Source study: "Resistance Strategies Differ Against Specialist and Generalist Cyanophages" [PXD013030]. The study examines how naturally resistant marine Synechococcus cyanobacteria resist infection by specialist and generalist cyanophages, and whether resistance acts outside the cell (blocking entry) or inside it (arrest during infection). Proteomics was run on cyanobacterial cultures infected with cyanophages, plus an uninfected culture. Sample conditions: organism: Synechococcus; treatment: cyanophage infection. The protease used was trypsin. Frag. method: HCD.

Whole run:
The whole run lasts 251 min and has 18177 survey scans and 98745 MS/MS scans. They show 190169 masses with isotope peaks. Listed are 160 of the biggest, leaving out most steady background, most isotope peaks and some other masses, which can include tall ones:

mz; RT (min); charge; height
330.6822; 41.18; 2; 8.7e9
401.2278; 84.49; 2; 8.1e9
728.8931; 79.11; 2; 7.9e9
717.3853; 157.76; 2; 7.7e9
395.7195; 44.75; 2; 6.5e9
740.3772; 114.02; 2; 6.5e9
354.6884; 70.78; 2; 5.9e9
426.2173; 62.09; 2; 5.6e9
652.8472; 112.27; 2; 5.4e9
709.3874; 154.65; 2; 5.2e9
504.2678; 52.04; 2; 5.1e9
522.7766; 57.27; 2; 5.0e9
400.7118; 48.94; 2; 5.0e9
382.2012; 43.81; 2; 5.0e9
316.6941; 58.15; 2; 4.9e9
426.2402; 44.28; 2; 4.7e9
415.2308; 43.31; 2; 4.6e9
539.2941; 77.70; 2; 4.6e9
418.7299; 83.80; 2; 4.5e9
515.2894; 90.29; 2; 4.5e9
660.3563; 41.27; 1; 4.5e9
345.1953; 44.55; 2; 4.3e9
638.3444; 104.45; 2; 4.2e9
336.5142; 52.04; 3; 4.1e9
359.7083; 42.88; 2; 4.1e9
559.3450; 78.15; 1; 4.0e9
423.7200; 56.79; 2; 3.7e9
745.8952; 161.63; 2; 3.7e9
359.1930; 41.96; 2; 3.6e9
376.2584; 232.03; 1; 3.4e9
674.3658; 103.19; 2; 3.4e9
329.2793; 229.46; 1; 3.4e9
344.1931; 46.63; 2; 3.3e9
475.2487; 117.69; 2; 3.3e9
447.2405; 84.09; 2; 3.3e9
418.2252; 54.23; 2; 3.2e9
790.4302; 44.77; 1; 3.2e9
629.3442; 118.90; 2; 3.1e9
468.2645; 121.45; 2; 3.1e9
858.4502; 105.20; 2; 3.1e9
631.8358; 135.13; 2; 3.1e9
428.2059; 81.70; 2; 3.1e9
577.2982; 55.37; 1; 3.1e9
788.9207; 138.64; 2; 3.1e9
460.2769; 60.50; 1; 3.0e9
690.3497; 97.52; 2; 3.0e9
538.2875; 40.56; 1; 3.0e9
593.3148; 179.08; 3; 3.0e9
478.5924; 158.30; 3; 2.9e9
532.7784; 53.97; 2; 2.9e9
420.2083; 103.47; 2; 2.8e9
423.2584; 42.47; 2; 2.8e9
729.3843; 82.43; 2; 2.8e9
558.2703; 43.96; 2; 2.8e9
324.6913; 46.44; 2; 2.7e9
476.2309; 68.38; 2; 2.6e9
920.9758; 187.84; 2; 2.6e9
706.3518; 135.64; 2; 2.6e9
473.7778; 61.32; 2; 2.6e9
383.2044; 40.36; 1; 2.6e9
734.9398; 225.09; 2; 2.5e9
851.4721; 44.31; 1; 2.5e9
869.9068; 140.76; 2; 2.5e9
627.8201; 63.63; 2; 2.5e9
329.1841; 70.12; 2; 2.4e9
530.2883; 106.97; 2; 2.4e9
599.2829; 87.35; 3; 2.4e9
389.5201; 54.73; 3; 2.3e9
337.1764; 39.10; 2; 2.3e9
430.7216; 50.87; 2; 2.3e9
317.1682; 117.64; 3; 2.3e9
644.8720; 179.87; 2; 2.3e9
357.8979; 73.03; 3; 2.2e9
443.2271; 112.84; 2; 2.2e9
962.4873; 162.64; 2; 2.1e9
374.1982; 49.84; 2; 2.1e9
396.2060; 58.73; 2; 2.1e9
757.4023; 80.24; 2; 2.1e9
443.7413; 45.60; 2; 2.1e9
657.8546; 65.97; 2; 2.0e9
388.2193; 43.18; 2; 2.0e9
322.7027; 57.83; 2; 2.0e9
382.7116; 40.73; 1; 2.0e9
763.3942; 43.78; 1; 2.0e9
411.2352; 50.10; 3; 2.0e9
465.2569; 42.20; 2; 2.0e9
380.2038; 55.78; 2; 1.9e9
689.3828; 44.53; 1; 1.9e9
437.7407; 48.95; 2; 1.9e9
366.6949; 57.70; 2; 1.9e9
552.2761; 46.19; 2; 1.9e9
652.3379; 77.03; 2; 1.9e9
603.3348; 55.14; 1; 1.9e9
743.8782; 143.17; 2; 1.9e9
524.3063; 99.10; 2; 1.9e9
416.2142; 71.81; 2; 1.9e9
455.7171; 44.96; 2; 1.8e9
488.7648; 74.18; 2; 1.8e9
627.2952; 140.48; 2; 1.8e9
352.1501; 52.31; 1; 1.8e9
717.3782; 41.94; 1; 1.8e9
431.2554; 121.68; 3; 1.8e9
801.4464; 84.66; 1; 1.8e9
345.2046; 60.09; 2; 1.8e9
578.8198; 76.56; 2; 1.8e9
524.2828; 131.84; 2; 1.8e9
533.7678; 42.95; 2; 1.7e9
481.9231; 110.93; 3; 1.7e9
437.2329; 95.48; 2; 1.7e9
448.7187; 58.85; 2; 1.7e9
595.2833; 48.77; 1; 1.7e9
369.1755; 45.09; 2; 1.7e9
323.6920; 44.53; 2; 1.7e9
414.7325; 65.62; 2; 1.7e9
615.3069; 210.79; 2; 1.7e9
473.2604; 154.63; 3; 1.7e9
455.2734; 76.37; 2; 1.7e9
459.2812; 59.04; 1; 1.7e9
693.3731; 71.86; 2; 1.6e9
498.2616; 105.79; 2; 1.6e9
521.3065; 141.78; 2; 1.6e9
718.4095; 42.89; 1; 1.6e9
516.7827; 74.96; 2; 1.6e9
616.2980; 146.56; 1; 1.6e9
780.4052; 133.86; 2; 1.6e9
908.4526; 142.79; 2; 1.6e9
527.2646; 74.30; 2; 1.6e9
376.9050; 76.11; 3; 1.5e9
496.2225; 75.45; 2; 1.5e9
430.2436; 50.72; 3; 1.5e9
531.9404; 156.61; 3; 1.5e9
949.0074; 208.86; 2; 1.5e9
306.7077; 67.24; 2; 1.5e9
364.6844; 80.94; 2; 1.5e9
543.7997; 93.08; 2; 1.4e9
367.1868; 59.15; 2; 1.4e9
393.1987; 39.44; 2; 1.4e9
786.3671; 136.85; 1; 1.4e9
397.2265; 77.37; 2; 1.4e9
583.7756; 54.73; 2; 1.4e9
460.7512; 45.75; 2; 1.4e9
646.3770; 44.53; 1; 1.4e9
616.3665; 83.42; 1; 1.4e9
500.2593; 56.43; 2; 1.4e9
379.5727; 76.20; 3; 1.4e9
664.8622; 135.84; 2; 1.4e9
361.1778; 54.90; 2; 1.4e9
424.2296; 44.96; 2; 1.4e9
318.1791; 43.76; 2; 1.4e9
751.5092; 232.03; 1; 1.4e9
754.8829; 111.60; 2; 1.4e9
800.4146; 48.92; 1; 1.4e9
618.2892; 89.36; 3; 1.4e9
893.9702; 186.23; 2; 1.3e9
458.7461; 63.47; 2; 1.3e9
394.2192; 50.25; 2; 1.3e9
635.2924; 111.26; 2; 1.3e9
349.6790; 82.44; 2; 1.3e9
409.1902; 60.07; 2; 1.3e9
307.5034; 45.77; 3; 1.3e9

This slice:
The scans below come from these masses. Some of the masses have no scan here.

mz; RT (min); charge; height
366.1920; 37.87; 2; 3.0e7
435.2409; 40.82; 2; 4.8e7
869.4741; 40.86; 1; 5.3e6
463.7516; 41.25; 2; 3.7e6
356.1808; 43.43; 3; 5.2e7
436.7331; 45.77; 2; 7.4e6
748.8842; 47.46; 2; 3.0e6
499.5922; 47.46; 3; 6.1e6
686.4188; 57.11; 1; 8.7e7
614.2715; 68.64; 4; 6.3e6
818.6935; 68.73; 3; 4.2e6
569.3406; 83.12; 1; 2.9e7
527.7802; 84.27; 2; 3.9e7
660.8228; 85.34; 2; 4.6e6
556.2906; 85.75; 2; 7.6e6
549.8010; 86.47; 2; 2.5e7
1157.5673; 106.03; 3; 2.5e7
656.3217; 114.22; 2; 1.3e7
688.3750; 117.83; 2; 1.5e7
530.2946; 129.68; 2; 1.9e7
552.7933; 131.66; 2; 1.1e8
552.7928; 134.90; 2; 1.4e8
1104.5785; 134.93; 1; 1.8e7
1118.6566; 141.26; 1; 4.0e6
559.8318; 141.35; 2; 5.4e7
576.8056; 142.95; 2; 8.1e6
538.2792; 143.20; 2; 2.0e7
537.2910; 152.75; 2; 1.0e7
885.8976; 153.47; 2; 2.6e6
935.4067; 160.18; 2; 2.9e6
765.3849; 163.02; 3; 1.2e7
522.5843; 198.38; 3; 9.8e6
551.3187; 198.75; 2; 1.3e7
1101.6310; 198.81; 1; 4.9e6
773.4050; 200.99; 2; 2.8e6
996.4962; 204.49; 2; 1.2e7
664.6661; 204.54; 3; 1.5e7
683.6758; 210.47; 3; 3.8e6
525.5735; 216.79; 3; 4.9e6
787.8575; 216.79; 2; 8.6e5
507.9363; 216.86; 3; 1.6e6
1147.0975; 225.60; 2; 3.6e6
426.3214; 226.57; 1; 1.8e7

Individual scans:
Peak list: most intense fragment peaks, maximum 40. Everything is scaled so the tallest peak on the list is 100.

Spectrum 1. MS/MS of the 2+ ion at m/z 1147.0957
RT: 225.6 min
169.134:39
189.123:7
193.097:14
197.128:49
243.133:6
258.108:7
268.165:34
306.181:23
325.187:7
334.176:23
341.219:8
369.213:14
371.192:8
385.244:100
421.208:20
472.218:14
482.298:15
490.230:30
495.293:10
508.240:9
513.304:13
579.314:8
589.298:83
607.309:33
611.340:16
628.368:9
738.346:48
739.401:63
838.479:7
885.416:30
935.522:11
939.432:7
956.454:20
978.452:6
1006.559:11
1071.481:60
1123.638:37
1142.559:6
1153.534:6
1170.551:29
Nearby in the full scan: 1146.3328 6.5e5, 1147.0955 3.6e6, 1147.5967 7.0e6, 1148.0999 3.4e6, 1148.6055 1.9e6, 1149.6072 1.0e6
Peak identities: internal VP-28 169.134, y2 189.123, a1 193.097, internal VP 197.128, internal IE 243.133, internal EQ 258.108, internal PVA 268.165, a2 306.181, internal QPV 325.187, b2 334.176, internal PTGI 369.213, internal IEQ 371.192, y4 385.244, b3 421.208, internal PTGII 482.298, b4-18 490.230, b4 508.240, y5 513.304, a5 579.314, b5-18 589.298, b5 607.309, internal PTGIIE 611.340, b6 738.346, b7 885.416, b8 956.454, b9 1071.481, y11 1123.638, a10 1142.559, b10 1170.551
Proposed sequence: (cam)-YLSSVMFADVPTGIIEQPVAV (medium, 75%)

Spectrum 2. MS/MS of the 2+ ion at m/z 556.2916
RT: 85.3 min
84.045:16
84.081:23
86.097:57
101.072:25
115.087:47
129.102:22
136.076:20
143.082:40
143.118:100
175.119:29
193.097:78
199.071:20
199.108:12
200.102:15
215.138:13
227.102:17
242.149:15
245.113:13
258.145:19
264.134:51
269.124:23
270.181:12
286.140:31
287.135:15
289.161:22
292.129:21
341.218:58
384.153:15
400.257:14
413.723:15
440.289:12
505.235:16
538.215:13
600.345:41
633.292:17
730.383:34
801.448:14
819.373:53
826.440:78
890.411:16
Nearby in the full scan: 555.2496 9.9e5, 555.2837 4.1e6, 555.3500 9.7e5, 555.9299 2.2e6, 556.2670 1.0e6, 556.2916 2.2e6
Peak identities: imm(E-18) 84.045, imm(L/I) 86.097, imm(Q) 101.072, a1 143.118, y1 175.119, a2 258.145, b2 286.140, y7^2+ 413.723, y5 600.345, y7 826.440
Proposed sequence: (cam)-IDPEPSLQR (very low, 25%); alternatively ID(cam)PEPSLQR (very low, 10%)
The fragments leave the site open.

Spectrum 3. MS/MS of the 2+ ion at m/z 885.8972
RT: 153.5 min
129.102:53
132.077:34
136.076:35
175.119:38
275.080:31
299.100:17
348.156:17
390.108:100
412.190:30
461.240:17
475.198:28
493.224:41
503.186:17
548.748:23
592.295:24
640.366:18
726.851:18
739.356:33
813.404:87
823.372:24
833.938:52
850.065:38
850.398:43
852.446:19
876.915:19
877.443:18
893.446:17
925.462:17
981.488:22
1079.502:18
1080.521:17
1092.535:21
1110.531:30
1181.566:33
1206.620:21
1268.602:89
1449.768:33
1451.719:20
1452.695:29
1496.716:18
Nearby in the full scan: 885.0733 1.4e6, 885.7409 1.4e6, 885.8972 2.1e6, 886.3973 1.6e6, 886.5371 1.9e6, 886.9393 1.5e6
Peak identities: y1-18 129.102, b2 275.080, b3 390.108, y5 493.224, y6 592.295, y7 739.356, y8 852.446, y9 981.488, y10 1110.531, y11 1181.566, y12 1268.602, y14 1496.716
Proposed sequence: (cam)-GC(cam)DISAEEIFVSDGSK (fairly high, 85%)

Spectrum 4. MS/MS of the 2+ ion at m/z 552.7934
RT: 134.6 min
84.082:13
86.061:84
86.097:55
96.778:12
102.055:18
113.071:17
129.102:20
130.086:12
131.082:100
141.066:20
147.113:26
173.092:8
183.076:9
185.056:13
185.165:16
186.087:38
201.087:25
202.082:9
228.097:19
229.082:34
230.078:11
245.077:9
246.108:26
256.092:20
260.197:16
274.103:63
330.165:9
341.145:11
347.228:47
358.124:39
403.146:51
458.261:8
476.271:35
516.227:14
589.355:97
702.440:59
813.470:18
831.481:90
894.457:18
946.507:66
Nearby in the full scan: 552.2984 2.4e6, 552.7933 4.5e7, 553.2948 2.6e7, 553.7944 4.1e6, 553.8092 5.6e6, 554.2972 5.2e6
Peak identities: imm(K-17) 84.082, imm(L/I) 86.097, imm(E) 102.055, y1-18 129.102, y1-17 130.086, a1 131.082, y1 147.113, internal DE 245.077, a2 246.108, b2-18 256.092, y2 260.197, b2 274.103, internal LES 330.165, y3 347.228, b3 403.146, y4-18 458.261, y4 476.271, b4 516.227, y5 589.355, y6 702.440, y7-18 813.470, y7 831.481, y8 946.507
Proposed sequence: (cam)-TDEILESLK (fairly high, 90%)

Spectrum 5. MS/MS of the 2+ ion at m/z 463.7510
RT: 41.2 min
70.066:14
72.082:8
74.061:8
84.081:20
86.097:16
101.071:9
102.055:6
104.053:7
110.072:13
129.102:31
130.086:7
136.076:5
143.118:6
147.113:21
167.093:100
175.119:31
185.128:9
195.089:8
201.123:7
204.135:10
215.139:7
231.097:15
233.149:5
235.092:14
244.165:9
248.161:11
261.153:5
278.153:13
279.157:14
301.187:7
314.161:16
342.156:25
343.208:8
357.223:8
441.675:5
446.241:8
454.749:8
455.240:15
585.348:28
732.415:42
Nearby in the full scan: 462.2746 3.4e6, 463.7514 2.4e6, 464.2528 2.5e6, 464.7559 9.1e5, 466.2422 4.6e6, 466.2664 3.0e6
Peak identities: imm(P) 70.066, imm(K-17) 84.081, imm(H) 110.072, a1 167.093, y1 175.119, a2 314.161, b2 342.156, y3 343.208, parent-18^2+ 454.749, parent-17^2+ 455.240, y5 585.348, y6 732.415
Proposed sequence: H(cam)FNKPAR (low, 55%); alternatively (cam)-HFNKPAR (very low, 30%)
The fragments leave the site open.

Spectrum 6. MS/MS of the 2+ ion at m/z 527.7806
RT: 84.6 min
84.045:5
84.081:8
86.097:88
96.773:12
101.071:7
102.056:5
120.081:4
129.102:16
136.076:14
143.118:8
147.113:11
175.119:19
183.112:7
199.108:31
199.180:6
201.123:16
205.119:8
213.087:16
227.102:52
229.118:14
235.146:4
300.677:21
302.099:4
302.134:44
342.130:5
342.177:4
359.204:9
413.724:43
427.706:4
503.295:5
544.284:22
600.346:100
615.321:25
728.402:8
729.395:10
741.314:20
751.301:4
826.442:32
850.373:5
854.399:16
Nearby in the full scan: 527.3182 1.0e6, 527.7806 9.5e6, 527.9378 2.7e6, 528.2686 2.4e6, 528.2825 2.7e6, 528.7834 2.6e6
Peak identities: imm(E-18) 84.045, imm(L/I) 86.097, imm(Q) 101.071, imm(E) 102.056, y1 175.119, internal PE-28 199.108, a2 201.123, internal DP 213.087, internal PE 227.102, b2 229.118, y5^2+ 300.677, internal DPE 342.130, y7^2+ 413.724, y4 503.295, y5 600.346, y6 729.395, y7 826.442
Proposed sequence: IDPEPSLQR (high, 99%)

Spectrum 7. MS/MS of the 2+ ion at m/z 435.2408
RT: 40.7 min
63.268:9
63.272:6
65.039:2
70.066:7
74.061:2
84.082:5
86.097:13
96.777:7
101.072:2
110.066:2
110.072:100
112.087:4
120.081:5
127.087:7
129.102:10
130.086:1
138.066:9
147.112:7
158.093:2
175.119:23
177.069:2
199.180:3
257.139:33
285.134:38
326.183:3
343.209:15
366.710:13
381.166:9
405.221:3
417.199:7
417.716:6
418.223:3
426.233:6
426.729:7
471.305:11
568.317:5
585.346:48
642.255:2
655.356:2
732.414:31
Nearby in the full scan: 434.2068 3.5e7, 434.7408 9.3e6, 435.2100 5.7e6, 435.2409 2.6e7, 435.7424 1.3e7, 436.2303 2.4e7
Peak identities: imm(P) 70.066, imm(K-17) 84.082, imm(H) 110.072, imm(R-17) 112.087, imm(F) 120.081, y1-17 158.093, y1 175.119, a2 257.139, b2 285.134, y3-17 326.183, y3 343.209, y6^2+ 366.710, b3-18 381.166, parent-18^2+ 426.233, parent-17^2+ 426.729, y4 471.305, y5-17 568.317, y5 585.346, y6 732.414
Proposed sequence: HFNKPAR (high, 99%)

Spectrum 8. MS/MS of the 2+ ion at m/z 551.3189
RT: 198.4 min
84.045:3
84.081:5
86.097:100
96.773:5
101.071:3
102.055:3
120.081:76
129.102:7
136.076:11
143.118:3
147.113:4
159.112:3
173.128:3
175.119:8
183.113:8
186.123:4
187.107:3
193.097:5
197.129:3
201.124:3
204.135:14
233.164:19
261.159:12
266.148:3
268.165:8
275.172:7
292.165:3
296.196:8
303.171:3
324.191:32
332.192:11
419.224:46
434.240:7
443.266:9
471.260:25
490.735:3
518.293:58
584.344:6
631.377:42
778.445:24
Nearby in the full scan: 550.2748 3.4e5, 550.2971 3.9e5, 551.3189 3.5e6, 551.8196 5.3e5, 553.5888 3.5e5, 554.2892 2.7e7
Peak identities: a1 84.045, imm(K-17) 84.081, imm(L/I) 86.097, imm(Q) 101.071, imm(F) 120.081, y1-18 129.102, y1 147.113, a2 183.113, y2-18 186.123, y2-17 187.107, b2-18 193.097, y2 204.135, internal IF-28 233.164, internal IF 261.159, y3 275.172, a3 296.196, b3 324.191, y4 332.192, y5 419.224, a4 443.266, b4 471.260, y6 518.293, b5 584.344, y7 631.377, y8 778.445
Proposed sequence: (pyro)-QVIFLVSGAGK (high, 99%)

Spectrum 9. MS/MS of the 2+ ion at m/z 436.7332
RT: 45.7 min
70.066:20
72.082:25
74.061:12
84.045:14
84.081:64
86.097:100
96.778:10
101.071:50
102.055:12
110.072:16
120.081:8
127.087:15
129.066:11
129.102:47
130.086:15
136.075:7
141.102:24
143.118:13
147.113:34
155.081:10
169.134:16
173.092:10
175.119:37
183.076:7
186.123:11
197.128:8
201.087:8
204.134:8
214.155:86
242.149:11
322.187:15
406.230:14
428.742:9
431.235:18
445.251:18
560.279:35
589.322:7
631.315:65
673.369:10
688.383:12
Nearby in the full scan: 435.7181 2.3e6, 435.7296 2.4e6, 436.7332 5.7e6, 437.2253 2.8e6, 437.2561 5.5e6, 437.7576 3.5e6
Peak identities: imm(Q-17) 84.045, imm(L/I) 86.097, a1 101.071, b1 129.066, y1 175.119, a2 214.155, b2 242.149, y4 445.251, y5 560.279, y6 631.315
Proposed sequence: (cam)-AIADQAAR (fairly high, 85%)

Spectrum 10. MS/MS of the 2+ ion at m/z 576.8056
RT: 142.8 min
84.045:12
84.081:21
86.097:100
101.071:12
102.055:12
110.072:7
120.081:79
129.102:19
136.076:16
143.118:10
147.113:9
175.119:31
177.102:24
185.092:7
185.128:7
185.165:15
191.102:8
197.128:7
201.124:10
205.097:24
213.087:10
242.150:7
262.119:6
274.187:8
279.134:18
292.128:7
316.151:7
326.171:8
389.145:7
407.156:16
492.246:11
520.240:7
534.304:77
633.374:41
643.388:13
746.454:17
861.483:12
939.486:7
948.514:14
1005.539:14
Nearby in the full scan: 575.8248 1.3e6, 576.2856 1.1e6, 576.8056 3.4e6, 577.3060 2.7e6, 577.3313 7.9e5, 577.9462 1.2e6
Peak identities: imm(L/I) 86.097, imm(F) 120.081, imm(Y) 136.076, y1 175.119, a2 177.102, internal VP 197.128, b2 205.097, y2 274.187, b3 292.128, internal SDI 316.151, b4-18 389.145, b4 407.156, a5 492.246, b5 520.240, y4 534.304, y5 633.374, y6 746.454, y7 861.483, y8 948.514, y9 1005.539
Proposed sequence: FGSDIVPYVR (high, 99%)

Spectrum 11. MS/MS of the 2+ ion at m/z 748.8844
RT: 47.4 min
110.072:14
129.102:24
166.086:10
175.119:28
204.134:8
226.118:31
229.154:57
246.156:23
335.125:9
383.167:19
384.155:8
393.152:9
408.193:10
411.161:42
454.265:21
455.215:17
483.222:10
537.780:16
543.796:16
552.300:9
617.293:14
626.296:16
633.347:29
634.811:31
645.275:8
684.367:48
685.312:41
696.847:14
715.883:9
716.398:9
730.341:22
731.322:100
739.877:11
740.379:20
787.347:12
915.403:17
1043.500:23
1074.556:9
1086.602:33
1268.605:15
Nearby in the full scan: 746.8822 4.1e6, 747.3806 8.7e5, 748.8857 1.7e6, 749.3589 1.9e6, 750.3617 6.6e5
Peak identities: imm(H) 110.072, internal PQ 226.118, y2 229.154, a4 383.167, b4-18 393.152, b4 411.161, y4 454.265, b12-17^2+ 626.296, internal PHAAQK 633.347, b12^2+ 634.811, b6 645.275, parent-18^2+ 739.877, b8 787.347, b9 915.403, b10 1043.500, y10 1086.602, b12 1268.605
Proposed sequence: GSEHPHAAQKPQPL (fairly high, 90%)

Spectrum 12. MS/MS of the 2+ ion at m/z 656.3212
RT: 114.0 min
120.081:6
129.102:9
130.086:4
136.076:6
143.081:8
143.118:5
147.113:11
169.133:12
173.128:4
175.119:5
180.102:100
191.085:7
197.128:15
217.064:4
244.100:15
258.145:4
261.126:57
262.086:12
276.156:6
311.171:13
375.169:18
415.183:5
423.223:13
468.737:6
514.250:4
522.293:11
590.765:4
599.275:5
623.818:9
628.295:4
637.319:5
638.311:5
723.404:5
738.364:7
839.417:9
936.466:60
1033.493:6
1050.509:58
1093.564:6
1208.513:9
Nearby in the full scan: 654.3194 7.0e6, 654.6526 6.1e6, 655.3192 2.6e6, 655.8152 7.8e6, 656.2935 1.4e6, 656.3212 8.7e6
Peak identities: imm(F) 120.081, y1-18 129.102, y1-17 130.086, y1 147.113, b2-64 197.128, y2-18 258.145, b2 261.126, internal M(ox)N 262.086, y2 276.156, b3-64 311.171, b3 375.169, internal PTTD 415.183, y3 423.223, y8^2+ 468.737, internal PTTDV 514.250, y4 522.293, y10-17^2+ 590.765, y10^2+ 599.275, parent-64^2+ 623.818, y5 637.319, y6 738.364, y7 839.417, y8 936.466, y9 1050.509
Proposed sequence: LM(ox)NPTTDVFEK isolated at M+1 (fairly high, 90%)

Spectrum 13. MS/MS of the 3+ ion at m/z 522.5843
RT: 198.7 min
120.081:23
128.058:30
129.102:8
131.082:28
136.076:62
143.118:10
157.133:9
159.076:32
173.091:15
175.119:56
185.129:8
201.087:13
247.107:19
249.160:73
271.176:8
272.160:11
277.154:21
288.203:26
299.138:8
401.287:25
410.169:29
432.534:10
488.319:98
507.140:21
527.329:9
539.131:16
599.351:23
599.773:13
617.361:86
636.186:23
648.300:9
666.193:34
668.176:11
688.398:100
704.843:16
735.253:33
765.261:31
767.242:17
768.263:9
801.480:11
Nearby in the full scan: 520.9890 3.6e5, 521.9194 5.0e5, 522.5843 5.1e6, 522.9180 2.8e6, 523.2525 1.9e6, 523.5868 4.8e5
Peak identities: a2 131.082, internal AL-28 157.133, b2 159.076, internal AE-28 173.091, y1 175.119, internal AL 185.129, internal AE 201.087, y2-17 271.176, b3 272.160, y2 288.203, y3 401.287, y4 488.319, y5-18 599.351, y5 617.361, b6 666.193, y6 688.398, b7 765.261, y7 801.480
Proposed sequence: SALPDEVLAESLIR and an iron(III) ion in place of three protons (+52.911 Da), position not fixed by the fragments (fairly high, 90%)

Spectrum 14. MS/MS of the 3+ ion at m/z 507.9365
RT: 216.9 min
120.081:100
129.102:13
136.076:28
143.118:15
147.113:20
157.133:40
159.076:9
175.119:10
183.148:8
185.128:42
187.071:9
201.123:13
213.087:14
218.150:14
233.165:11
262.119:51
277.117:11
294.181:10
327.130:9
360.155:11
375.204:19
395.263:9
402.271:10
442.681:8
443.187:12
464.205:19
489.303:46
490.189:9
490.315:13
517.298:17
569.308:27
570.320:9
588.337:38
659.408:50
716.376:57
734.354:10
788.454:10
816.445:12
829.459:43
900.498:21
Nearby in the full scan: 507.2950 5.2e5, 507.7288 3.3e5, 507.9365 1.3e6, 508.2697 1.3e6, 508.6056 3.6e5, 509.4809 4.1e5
Peak identities: imm(F) 120.081, y1-18 129.102, y1 147.113, y2-17 201.123, y2 218.150, b2 262.119, internal PDF 360.155, b3 375.204, y4 402.271, y5 489.303, y7 659.408, b6 734.354, y8 788.454
Proposed sequence: FNIPDFEGLSALAK (high, 99%)

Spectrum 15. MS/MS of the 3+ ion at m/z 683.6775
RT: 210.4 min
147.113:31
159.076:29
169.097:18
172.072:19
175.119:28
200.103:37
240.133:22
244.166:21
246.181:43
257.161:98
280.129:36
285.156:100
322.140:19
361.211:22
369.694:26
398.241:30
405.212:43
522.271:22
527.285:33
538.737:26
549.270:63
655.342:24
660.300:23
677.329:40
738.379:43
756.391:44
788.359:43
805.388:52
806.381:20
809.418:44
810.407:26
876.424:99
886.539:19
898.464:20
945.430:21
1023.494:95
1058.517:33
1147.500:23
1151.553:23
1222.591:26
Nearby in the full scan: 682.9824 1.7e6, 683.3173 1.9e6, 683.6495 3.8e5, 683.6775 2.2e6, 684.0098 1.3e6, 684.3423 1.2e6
Peak identities: y1 147.113, b1 172.072, internal AQ 200.103, y2 246.181, a2 257.161, b2 285.156, y3 361.211, b3 398.241, b4 527.285, y5 549.270, b5 655.342, y6-17 660.300, y6 677.329, b6-18 738.379, b6 756.391, y7-17 788.359, y7 805.388, b7-18 809.418, b7-17 810.407, y8 876.424, b8 898.464, y9 1023.494, y10 1151.553, y11 1222.591
Proposed sequence: (cam)-NLLEQTAAQFAQQGMDVK (fairly high, 90%)

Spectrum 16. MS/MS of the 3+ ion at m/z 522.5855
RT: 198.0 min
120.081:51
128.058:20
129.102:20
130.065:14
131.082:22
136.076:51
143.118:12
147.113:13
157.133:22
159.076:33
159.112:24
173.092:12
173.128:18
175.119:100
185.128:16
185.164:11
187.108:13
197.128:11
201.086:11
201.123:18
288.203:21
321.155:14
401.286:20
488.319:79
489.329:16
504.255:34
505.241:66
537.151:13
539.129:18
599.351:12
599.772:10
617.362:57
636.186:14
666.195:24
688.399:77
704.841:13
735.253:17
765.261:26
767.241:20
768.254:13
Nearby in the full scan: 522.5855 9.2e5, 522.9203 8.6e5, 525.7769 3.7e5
The same precursor as scan 13. Recurring here: scan 13's b6, b7, y1, y2, y3, y4, y5 and y6.
Peak identities: a2 131.082, internal AL-28 157.133, b2 159.076, internal AE-28 173.092, internal SL-28 173.128, y1 175.119, internal AL 185.128, internal AE 201.086, internal SL 201.123, y2 288.203, y3 401.286, y4 488.319, b5 537.151, y5-18 599.351, y5 617.362, b6 666.195, y6 688.399, b7 765.261
Proposed sequence: SALPDEVLAESLIR, carrying an iron(III) ion in place of three protons (+52.911 Da) at an undetermined site (fairly high, 90%)

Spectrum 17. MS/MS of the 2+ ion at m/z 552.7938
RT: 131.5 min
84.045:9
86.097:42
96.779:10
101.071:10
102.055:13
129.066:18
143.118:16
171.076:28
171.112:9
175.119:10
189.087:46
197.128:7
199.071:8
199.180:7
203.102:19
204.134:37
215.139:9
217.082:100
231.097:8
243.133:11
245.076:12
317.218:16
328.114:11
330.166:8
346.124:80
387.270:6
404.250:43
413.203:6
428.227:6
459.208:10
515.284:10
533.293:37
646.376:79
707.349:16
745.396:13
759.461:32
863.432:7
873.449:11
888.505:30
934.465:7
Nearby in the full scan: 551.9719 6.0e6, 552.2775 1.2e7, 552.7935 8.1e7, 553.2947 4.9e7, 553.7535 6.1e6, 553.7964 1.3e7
Peak identities: no ion series assigned
Proposed sequence: no confident match

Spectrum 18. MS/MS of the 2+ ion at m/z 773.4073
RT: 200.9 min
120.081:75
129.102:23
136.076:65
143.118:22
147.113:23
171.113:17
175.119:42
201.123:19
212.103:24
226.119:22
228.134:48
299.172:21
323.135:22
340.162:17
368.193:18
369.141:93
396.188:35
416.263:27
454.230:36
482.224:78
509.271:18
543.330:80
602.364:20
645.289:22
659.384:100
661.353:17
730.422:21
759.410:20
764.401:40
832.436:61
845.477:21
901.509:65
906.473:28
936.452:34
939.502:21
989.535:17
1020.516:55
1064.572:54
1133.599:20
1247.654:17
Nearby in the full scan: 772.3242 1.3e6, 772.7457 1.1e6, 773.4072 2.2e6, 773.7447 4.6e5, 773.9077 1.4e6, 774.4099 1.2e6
Peak identities: imm(F) 120.081, y1-18 129.102, y1 147.113, b3 228.134, b4 299.172, b5-17 396.188, b6-17 509.271, y4 543.330, y6 759.410, parent-18^2+ 764.401, y7 906.473, y8 1020.516, y9 1133.599, y10 1247.654
Proposed sequence: GGLANLNFTDPWIK (high, 99%)

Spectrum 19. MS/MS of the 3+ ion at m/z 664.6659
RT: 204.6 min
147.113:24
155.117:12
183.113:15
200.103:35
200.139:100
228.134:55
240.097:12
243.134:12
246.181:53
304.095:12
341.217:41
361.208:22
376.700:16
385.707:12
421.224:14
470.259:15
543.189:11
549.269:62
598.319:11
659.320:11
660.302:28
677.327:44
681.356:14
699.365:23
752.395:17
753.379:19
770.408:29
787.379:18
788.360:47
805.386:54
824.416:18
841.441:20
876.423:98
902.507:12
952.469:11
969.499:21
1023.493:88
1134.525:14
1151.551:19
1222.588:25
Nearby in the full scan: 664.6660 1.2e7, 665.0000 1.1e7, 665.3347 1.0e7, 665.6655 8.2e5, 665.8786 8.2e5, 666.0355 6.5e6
Relative to scan 15, the neutral mass is about 57.03 Da lighter. Shared peaks include that scan's y3, y5, y6, y7, y8, y9, y10 and y11. Shifted by that mass: that scan's b4 to 470.259, b5 to 598.319, b6 to 699.365, b8 to 841.441.
Peak identities: y1 147.113, internal AQ 200.103, a2 200.139, b2 228.134, internal LE 243.134, y2 246.181, internal GMD 304.095, b3 341.217, y3 361.208, b4 470.259, y5 549.269, b5 598.319, y6-18 659.320, y6-17 660.302, y6 677.327, b6-18 681.356, b6 699.365, b7-18 752.395, b7-17 753.379, b7 770.408, y7-18 787.379, y7-17 788.360, y7 805.386, b8-17 824.416, b8 841.441, y8 876.423, b9-17 952.469, b9 969.499, y9 1023.493, y10-17 1134.525, y10 1151.551, y11 1222.588
Proposed sequence: NLLEQTAAQFAQQGMDVK (high, 99%)

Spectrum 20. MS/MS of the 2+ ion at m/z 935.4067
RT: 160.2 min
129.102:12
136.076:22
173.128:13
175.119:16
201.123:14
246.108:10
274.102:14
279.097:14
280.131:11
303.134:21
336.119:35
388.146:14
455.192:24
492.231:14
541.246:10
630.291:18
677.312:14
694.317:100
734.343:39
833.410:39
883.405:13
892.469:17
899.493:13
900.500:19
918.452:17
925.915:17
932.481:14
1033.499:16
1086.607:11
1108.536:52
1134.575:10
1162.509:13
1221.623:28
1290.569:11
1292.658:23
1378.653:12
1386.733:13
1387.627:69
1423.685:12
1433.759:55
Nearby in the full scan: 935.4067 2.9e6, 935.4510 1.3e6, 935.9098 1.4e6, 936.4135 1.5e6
Peak identities: imm(Y) 136.076, y1 175.119, b2 279.097, b3 336.119, y12^2+ 694.317, y7 918.452, y9 1162.509, y11 1290.569, y12 1387.627
Proposed sequence: YDGFPGAEDLQQDMQR (high, 99%)

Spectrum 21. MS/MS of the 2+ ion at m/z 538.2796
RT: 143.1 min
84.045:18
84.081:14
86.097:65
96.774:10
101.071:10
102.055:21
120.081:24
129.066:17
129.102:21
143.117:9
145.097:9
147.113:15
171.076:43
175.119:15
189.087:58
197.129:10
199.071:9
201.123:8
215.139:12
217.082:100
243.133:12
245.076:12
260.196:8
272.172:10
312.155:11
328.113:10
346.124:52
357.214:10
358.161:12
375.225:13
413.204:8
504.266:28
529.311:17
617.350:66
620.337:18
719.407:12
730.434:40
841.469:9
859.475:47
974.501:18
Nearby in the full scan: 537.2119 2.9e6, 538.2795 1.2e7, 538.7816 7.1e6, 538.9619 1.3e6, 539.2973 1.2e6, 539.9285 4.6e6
Peak identities: imm(E-18) 84.045, imm(K-17) 84.081, imm(L/I) 86.097, imm(E) 102.055, y1-18 129.102, y1 147.113, a2 189.087, b2-18 199.071, internal EI-28 215.139, b2 217.082, internal EI 243.133, internal DE 245.076, y2 260.196, b3-18 328.113, b3 346.124, y3-18 357.214, internal DEI 358.161, y3 375.225, y4 504.266, y5 617.350, y6 730.434, y7-18 841.469, y7 859.475, y8 974.501
Proposed sequence: TDEILES(fo)LK (fairly high, 90%)

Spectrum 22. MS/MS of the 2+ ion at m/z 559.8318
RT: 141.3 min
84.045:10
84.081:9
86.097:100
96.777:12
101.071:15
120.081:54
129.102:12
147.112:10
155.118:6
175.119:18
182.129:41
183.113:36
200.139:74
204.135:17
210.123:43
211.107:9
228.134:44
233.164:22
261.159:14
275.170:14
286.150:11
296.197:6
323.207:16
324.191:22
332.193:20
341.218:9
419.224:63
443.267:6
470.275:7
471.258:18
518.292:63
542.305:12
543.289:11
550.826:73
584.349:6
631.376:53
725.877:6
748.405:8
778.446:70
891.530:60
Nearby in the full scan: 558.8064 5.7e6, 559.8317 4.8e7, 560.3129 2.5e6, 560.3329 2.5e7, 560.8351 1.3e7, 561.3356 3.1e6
Compared with scan 8, the neutral mass is about 17.03 Da heavier. Shared peaks include that scan's y1, y2, y3, y4, y5, y6, y7 and y8. Shifted by that mass: that scan's b3 to 341.218.
Peak identities: imm(Q-17) 84.045, imm(K-17) 84.081, imm(L/I) 86.097, a1 101.071, imm(F) 120.081, y1-18 129.102, y1 147.112, a2 200.139, y2 204.135, b2-18 210.123, b2-17 211.107, b2 228.134, internal IF-28 233.164, internal IF 261.159, y3 275.170, b3-18 323.207, b3-17 324.191, y4 332.193, b3 341.218, y5 419.224, b4-18 470.275, b4-17 471.258, y6 518.292, parent-18^2+ 550.826, b5-17 584.349, y7 631.376, y8 778.446, y9 891.530
Proposed sequence: QVIFLVSGAGK (high, 99%)

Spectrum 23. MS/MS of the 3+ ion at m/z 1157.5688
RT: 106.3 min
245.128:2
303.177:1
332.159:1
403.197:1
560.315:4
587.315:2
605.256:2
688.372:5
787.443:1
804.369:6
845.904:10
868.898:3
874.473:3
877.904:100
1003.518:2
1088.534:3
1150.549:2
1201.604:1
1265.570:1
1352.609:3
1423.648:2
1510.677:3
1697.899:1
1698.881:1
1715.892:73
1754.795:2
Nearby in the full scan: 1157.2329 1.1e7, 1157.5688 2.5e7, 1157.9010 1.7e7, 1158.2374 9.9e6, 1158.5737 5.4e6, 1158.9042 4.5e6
Peak identities: internal FP 245.128, y2 303.177, internal FPS 332.159, internal FPSA 403.197, y5 560.315, y6 688.372, y7 787.443, y15^2+ 804.369, y16-64^2+ 845.904, y16-18^2+ 868.898, y8 874.473, y16^2+ 877.904, y9 1003.518, y10 1150.549, y11 1265.570, y12 1352.609, y13 1423.648, y14 1510.677, b17-18 1698.881, y16 1754.795
Proposed sequence: (ac)-MKSVITTVVGAADSASRFPSASDM(ox)ESVQGSIQR (fairly high, 85%)

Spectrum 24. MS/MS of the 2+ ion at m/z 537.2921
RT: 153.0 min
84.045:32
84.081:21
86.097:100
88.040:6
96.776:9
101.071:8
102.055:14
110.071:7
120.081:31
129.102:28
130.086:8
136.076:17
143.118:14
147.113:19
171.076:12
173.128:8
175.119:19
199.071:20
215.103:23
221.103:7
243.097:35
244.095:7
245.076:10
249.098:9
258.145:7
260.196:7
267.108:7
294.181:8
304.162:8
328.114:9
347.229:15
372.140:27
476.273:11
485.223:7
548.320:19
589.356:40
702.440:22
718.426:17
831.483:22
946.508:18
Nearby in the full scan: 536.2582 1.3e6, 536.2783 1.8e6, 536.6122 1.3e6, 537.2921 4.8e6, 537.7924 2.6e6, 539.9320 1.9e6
Against scan 4, the neutral mass is about 31.00 Da lighter. Recurring here: scan 4's y1, y2, y3, y4, y5, y6, y7 and y8. Moved by the same mass: scan 4's b2 to 243.097, b3 to 372.140, b4 to 485.223.
Peak identities: imm(E-18) 84.045, imm(K-17) 84.081, imm(L/I) 86.097, imm(D) 88.040, imm(E) 102.055, y1-18 129.102, y1-17 130.086, y1 147.113, a2 215.103, b2 243.097, internal DE 245.076, y2 260.196, y3 347.229, b3 372.140, y4 476.273, b4 485.223, y5 589.356, y6 702.440, y7 831.483, y8 946.508
Proposed sequence: (+26)-TDEILESLK (medium, 80%)

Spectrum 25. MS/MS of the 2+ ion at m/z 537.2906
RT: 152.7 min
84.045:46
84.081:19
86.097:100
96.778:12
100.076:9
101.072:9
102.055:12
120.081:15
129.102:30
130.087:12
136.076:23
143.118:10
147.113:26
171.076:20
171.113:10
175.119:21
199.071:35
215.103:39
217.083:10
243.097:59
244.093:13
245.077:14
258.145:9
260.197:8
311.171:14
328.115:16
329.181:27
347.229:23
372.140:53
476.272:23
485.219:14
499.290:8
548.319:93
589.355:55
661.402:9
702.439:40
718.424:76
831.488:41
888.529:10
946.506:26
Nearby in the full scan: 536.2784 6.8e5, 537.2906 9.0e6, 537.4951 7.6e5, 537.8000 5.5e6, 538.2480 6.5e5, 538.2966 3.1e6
Against scan 4, the neutral mass is about 31.01 Da lighter. Shared peaks include that scan's y1, y2, y3, y4, y5, y6, y7 and y8. Shifted by that mass: scan 4's b2 to 243.097, b3 to 372.140, b4 to 485.219.
Peak identities: imm(E-18) 84.045, imm(K-17) 84.081, imm(L/I) 86.097, a1 100.076, imm(E) 102.055, y1-18 129.102, y1-17 130.087, y1 147.113, internal ES-18 199.071, a2 215.103, internal ES 217.083, b2 243.097, internal DE 245.077, y2 260.197, y3 347.229, b3 372.140, y4 476.272, b4 485.219, y5 589.355, y6 702.439, y7 831.488, y8 946.506
Proposed sequence: (+26)-TDEILESLK (fairly high, 85%)

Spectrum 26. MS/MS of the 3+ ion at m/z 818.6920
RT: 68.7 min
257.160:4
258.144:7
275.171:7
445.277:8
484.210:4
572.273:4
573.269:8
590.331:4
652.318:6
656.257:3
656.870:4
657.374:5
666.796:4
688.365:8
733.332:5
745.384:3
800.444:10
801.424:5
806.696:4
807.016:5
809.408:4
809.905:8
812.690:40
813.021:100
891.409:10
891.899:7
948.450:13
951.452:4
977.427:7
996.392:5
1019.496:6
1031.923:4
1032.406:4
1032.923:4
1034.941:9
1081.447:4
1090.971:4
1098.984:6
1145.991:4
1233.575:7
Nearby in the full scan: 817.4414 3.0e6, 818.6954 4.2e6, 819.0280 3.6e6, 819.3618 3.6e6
Peak identities: y2-18 257.160, y2-17 258.144, y2 275.171, y4 445.277, b4-17 484.210, y11^2+ 652.318, b6-17 656.257, y6 688.365, parent-18^3+ 812.690, parent-17^3+ 813.021, y15^2+ 891.409, y17^2+ 977.427, b17-18^2+ 996.392, b18-18^2+ 1031.923, b18-17^2+ 1032.406, y18^2+ 1034.941, b19-18^2+ 1081.447, y19^2+ 1098.984
Proposed sequence: QEKDGDFSEDQSRDEQDAVQK (fairly high, 90%)

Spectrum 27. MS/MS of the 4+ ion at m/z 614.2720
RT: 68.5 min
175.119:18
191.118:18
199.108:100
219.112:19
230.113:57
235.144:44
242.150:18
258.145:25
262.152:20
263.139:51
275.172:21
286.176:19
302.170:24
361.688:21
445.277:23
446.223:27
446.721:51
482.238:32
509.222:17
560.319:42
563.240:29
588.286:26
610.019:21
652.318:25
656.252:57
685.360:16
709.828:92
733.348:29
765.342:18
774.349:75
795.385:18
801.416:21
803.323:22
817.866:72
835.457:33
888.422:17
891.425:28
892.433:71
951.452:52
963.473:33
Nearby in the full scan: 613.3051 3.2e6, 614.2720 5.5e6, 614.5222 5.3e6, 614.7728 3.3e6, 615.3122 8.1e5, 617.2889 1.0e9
The same neutral mass as scan 26, at another charge and at about the same time. Recurring here: that scan's y2, y4 and y11^2+.
Peak identities: a2 230.113, y2-17 258.145, y2 275.172, y4 445.277, y10^2+ 588.286, parent-17^4+ 610.019, y11^2+ 652.318, b6-17 656.252, y12^2+ 709.828, y13-18^2+ 765.342, y13^2+ 774.349, b7-17 803.323, y14^2+ 817.866
Proposed sequence: QEKDGDFSEDQSRDEQDAVQK (fairly high, 90%)

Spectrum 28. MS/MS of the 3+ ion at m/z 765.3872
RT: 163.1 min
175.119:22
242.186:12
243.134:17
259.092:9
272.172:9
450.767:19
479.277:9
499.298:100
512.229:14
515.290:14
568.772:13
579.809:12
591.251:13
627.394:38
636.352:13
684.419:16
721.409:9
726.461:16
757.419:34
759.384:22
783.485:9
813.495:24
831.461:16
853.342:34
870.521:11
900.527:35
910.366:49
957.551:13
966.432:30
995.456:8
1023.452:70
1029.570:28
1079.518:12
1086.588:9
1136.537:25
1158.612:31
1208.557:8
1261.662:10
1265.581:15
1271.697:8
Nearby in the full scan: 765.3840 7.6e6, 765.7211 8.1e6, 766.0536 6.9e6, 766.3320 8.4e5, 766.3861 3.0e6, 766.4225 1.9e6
Peak identities: y1 175.119, internal LE 243.134, internal EE 259.092, y8^2+ 450.767, y4 499.298, b8^2+ 512.229, y9^2+ 515.290, b9^2+ 568.772, y10^2+ 579.809, b4 591.251, y5 627.394, y11^2+ 636.352, y13^2+ 721.409, y6 726.461, parent-18^3+ 759.384, y7 813.495, b6 853.342, y8 900.527, b7 910.366, a8 995.456, b8 1023.452, y9 1029.570, b9 1136.537, y10 1158.612, b10 1265.581, y11 1271.697
Proposed sequence: (cam)-RFDDFDGLLEESSVKPVQR (low, 40%); alternatively RFDD(cam)FDGLLEESSVKPVQR (very low, 15%); alternatively RFD(cam)DFDGLLEESSVKPVQR (very low, 15%)
The fragments leave the site open.

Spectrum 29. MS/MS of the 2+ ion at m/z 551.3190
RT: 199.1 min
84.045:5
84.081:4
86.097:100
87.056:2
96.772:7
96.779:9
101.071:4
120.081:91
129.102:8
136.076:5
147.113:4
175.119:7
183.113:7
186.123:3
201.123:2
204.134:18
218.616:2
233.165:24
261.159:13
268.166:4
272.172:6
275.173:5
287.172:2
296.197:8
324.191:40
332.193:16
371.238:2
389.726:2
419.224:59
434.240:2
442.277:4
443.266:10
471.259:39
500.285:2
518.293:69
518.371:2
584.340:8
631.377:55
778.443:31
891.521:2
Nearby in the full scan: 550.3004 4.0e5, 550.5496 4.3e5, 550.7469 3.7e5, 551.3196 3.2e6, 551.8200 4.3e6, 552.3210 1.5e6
Same precursor as scan 8. Recurring here: that scan's y1, y2, y3, y4, y5, y6, y7 and y8.
Peak identities: a1 84.045, imm(K-17) 84.081, imm(L/I) 86.097, imm(Q) 101.071, imm(F) 120.081, y1-18 129.102, y1 147.113, a2 183.113, y2-18 186.123, y2 204.134, internal IF-28 233.165, internal IF 261.159, y3 275.173, a3 296.197, b3 324.191, y4 332.193, y8^2+ 389.726, y5 419.224, a4 443.266, b4 471.259, y6-18 500.285, y6 518.293, b5 584.340, y7 631.377, y8 778.443, y9 891.521
Proposed sequence: (pyro)-QVIFLVSGAGK (high, 99%)

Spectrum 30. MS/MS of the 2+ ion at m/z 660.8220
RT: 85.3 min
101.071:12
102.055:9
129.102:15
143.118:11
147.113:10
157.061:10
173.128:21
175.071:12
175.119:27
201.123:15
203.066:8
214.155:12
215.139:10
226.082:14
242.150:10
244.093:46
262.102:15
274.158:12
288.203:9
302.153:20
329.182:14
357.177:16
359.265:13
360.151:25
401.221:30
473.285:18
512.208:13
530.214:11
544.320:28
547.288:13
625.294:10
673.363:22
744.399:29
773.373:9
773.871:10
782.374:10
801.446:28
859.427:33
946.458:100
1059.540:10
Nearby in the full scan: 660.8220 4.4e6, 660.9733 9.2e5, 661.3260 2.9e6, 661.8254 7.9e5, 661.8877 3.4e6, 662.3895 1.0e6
Peak identities: imm(Q) 101.071, imm(E) 102.055, b2-18 157.061, internal SI-28 173.128, b2 175.071, y1 175.119, internal SI 201.123, internal SD 203.066, internal QI-28 214.155, internal QI 242.150, b3-18 244.093, b3 262.102, y2 288.203, b4-18 357.177, y4 473.285, y5 544.320, y6 673.363, y7 744.399, y8 859.427, y9 946.458, y10 1059.540
Proposed sequence: SSSISDAEAGQIR (high, 99%)

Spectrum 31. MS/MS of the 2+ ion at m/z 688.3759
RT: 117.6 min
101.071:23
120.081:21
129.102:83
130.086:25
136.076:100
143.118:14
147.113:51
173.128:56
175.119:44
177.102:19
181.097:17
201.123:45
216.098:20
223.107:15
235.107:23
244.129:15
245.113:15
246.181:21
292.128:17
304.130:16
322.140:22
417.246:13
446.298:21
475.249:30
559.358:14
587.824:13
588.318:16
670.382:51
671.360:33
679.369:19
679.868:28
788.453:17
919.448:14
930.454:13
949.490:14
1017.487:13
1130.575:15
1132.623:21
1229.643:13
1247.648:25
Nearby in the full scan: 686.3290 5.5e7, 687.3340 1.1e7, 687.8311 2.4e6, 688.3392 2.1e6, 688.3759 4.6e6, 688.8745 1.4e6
Peak identities: y1-18 129.102, y1-17 130.086, y1 147.113, b2 244.129, y2 246.181, y4 446.298, parent-18^2+ 679.369, parent-17^2+ 679.868, y7 788.453, b9 930.454, b10 1017.487, b11 1130.575, y11 1132.623, b12 1229.643, y12 1247.648
Proposed sequence: KDGSTVNLDSLVK (high, 99%)

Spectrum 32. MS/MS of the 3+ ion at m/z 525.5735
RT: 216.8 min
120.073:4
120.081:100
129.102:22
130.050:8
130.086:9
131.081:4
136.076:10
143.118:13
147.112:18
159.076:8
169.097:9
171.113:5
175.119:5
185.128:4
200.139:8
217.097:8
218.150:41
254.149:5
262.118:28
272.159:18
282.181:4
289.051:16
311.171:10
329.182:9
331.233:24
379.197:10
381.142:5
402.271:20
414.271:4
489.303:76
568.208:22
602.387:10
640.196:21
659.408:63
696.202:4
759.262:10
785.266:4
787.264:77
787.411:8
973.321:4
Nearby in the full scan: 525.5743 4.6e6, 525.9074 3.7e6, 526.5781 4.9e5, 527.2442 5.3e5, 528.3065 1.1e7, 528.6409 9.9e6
Relative to scan 14, the neutral mass is about 52.91 Da heavier. Recurring here: scan 14's b2, y1, y2, y4, y5 and y7. Shifted by that mass: that scan's b6 to 787.264.
Peak identities: imm(F) 120.081, y1-18 129.102, y1-17 130.086, internal SA-28 131.081, internal GL-28 143.118, y1 147.112, internal SA 159.076, internal GL 171.113, internal AL 185.128, y2-18 200.139, y2 218.150, internal LSA-18 254.149, b2 262.118, internal LSA 272.159, internal GLSA 329.182, y3 331.233, y4 402.271, y5 489.303, y6 602.387, b5 640.196, y7 659.408, a6 759.262, b6 787.264, b8 973.321
Proposed sequence: FNIPDFEGLSALAK + an iron(III) ion in place of three protons (+52.911 Da) (site open) (fairly high, 90%)

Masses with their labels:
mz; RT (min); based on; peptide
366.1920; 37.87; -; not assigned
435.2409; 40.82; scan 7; HFNKPAR
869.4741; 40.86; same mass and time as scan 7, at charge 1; HFNKPAR
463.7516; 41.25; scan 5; H(cam)FNKPAR (site uncertain)
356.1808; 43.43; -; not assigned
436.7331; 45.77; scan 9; (cam)-AIADQAAR
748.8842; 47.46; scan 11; GSEHPHAAQKPQPL
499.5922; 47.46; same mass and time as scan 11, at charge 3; GSEHPHAAQKPQPL
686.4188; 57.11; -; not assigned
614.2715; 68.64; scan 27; QEKDGDFSEDQSRDEQDAVQK
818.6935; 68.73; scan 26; QEKDGDFSEDQSRDEQDAVQK
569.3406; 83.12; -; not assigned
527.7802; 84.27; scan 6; IDPEPSLQR
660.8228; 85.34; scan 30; SSSISDAEAGQIR
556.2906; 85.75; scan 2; (cam)-IDPEPSLQR (only a guess)
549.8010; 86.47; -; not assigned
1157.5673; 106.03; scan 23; (ac)-MKSVITTVVGAADSASRFPSASDM(ox)ESVQGSIQR
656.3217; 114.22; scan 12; LM(ox)NPTTDVFEK isolated at M+1
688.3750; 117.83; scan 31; KDGSTVNLDSLVK
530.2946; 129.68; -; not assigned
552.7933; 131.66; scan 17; not assigned
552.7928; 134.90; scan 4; (cam)-TDEILESLK
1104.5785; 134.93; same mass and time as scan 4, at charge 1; (cam)-TDEILESLK
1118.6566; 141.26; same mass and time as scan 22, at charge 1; QVIFLVSGAGK
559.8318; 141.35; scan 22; QVIFLVSGAGK
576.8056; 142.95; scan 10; FGSDIVPYVR
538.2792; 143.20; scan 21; TDEILES(fo)LK
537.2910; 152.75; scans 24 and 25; (+26)-TDEILESLK
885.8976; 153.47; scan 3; (cam)-GC(cam)DISAEEIFVSDGSK
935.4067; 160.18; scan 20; YDGFPGAEDLQQDMQR
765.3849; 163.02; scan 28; (cam)-RFDDFDGLLEESSVKPVQR (only a guess)
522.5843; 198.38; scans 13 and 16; SALPDEVLAESLIR, carrying an iron(III) ion in place of three protons (+52.911 Da) at an undetermined site
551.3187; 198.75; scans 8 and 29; (pyro)-QVIFLVSGAGK
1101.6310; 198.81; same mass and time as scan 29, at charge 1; (pyro)-QVIFLVSGAGK
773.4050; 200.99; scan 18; GGLANLNFTDPWIK
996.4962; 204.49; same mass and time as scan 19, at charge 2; NLLEQTAAQFAQQGMDVK
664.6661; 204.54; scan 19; NLLEQTAAQFAQQGMDVK
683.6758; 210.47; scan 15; (cam)-NLLEQTAAQFAQQGMDVK
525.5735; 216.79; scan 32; FNIPDFEGLSALAK plus an iron(III) ion in place of three protons (+52.911 Da), site not determined
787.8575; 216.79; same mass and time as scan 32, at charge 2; FNIPDFEGLSALAK + an iron(III) ion in place of three protons (+52.911 Da) (site open)
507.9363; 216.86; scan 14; FNIPDFEGLSALAK
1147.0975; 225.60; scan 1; (cam)-YLSSVMFADVPTGIIEQPVAV (uncertain)
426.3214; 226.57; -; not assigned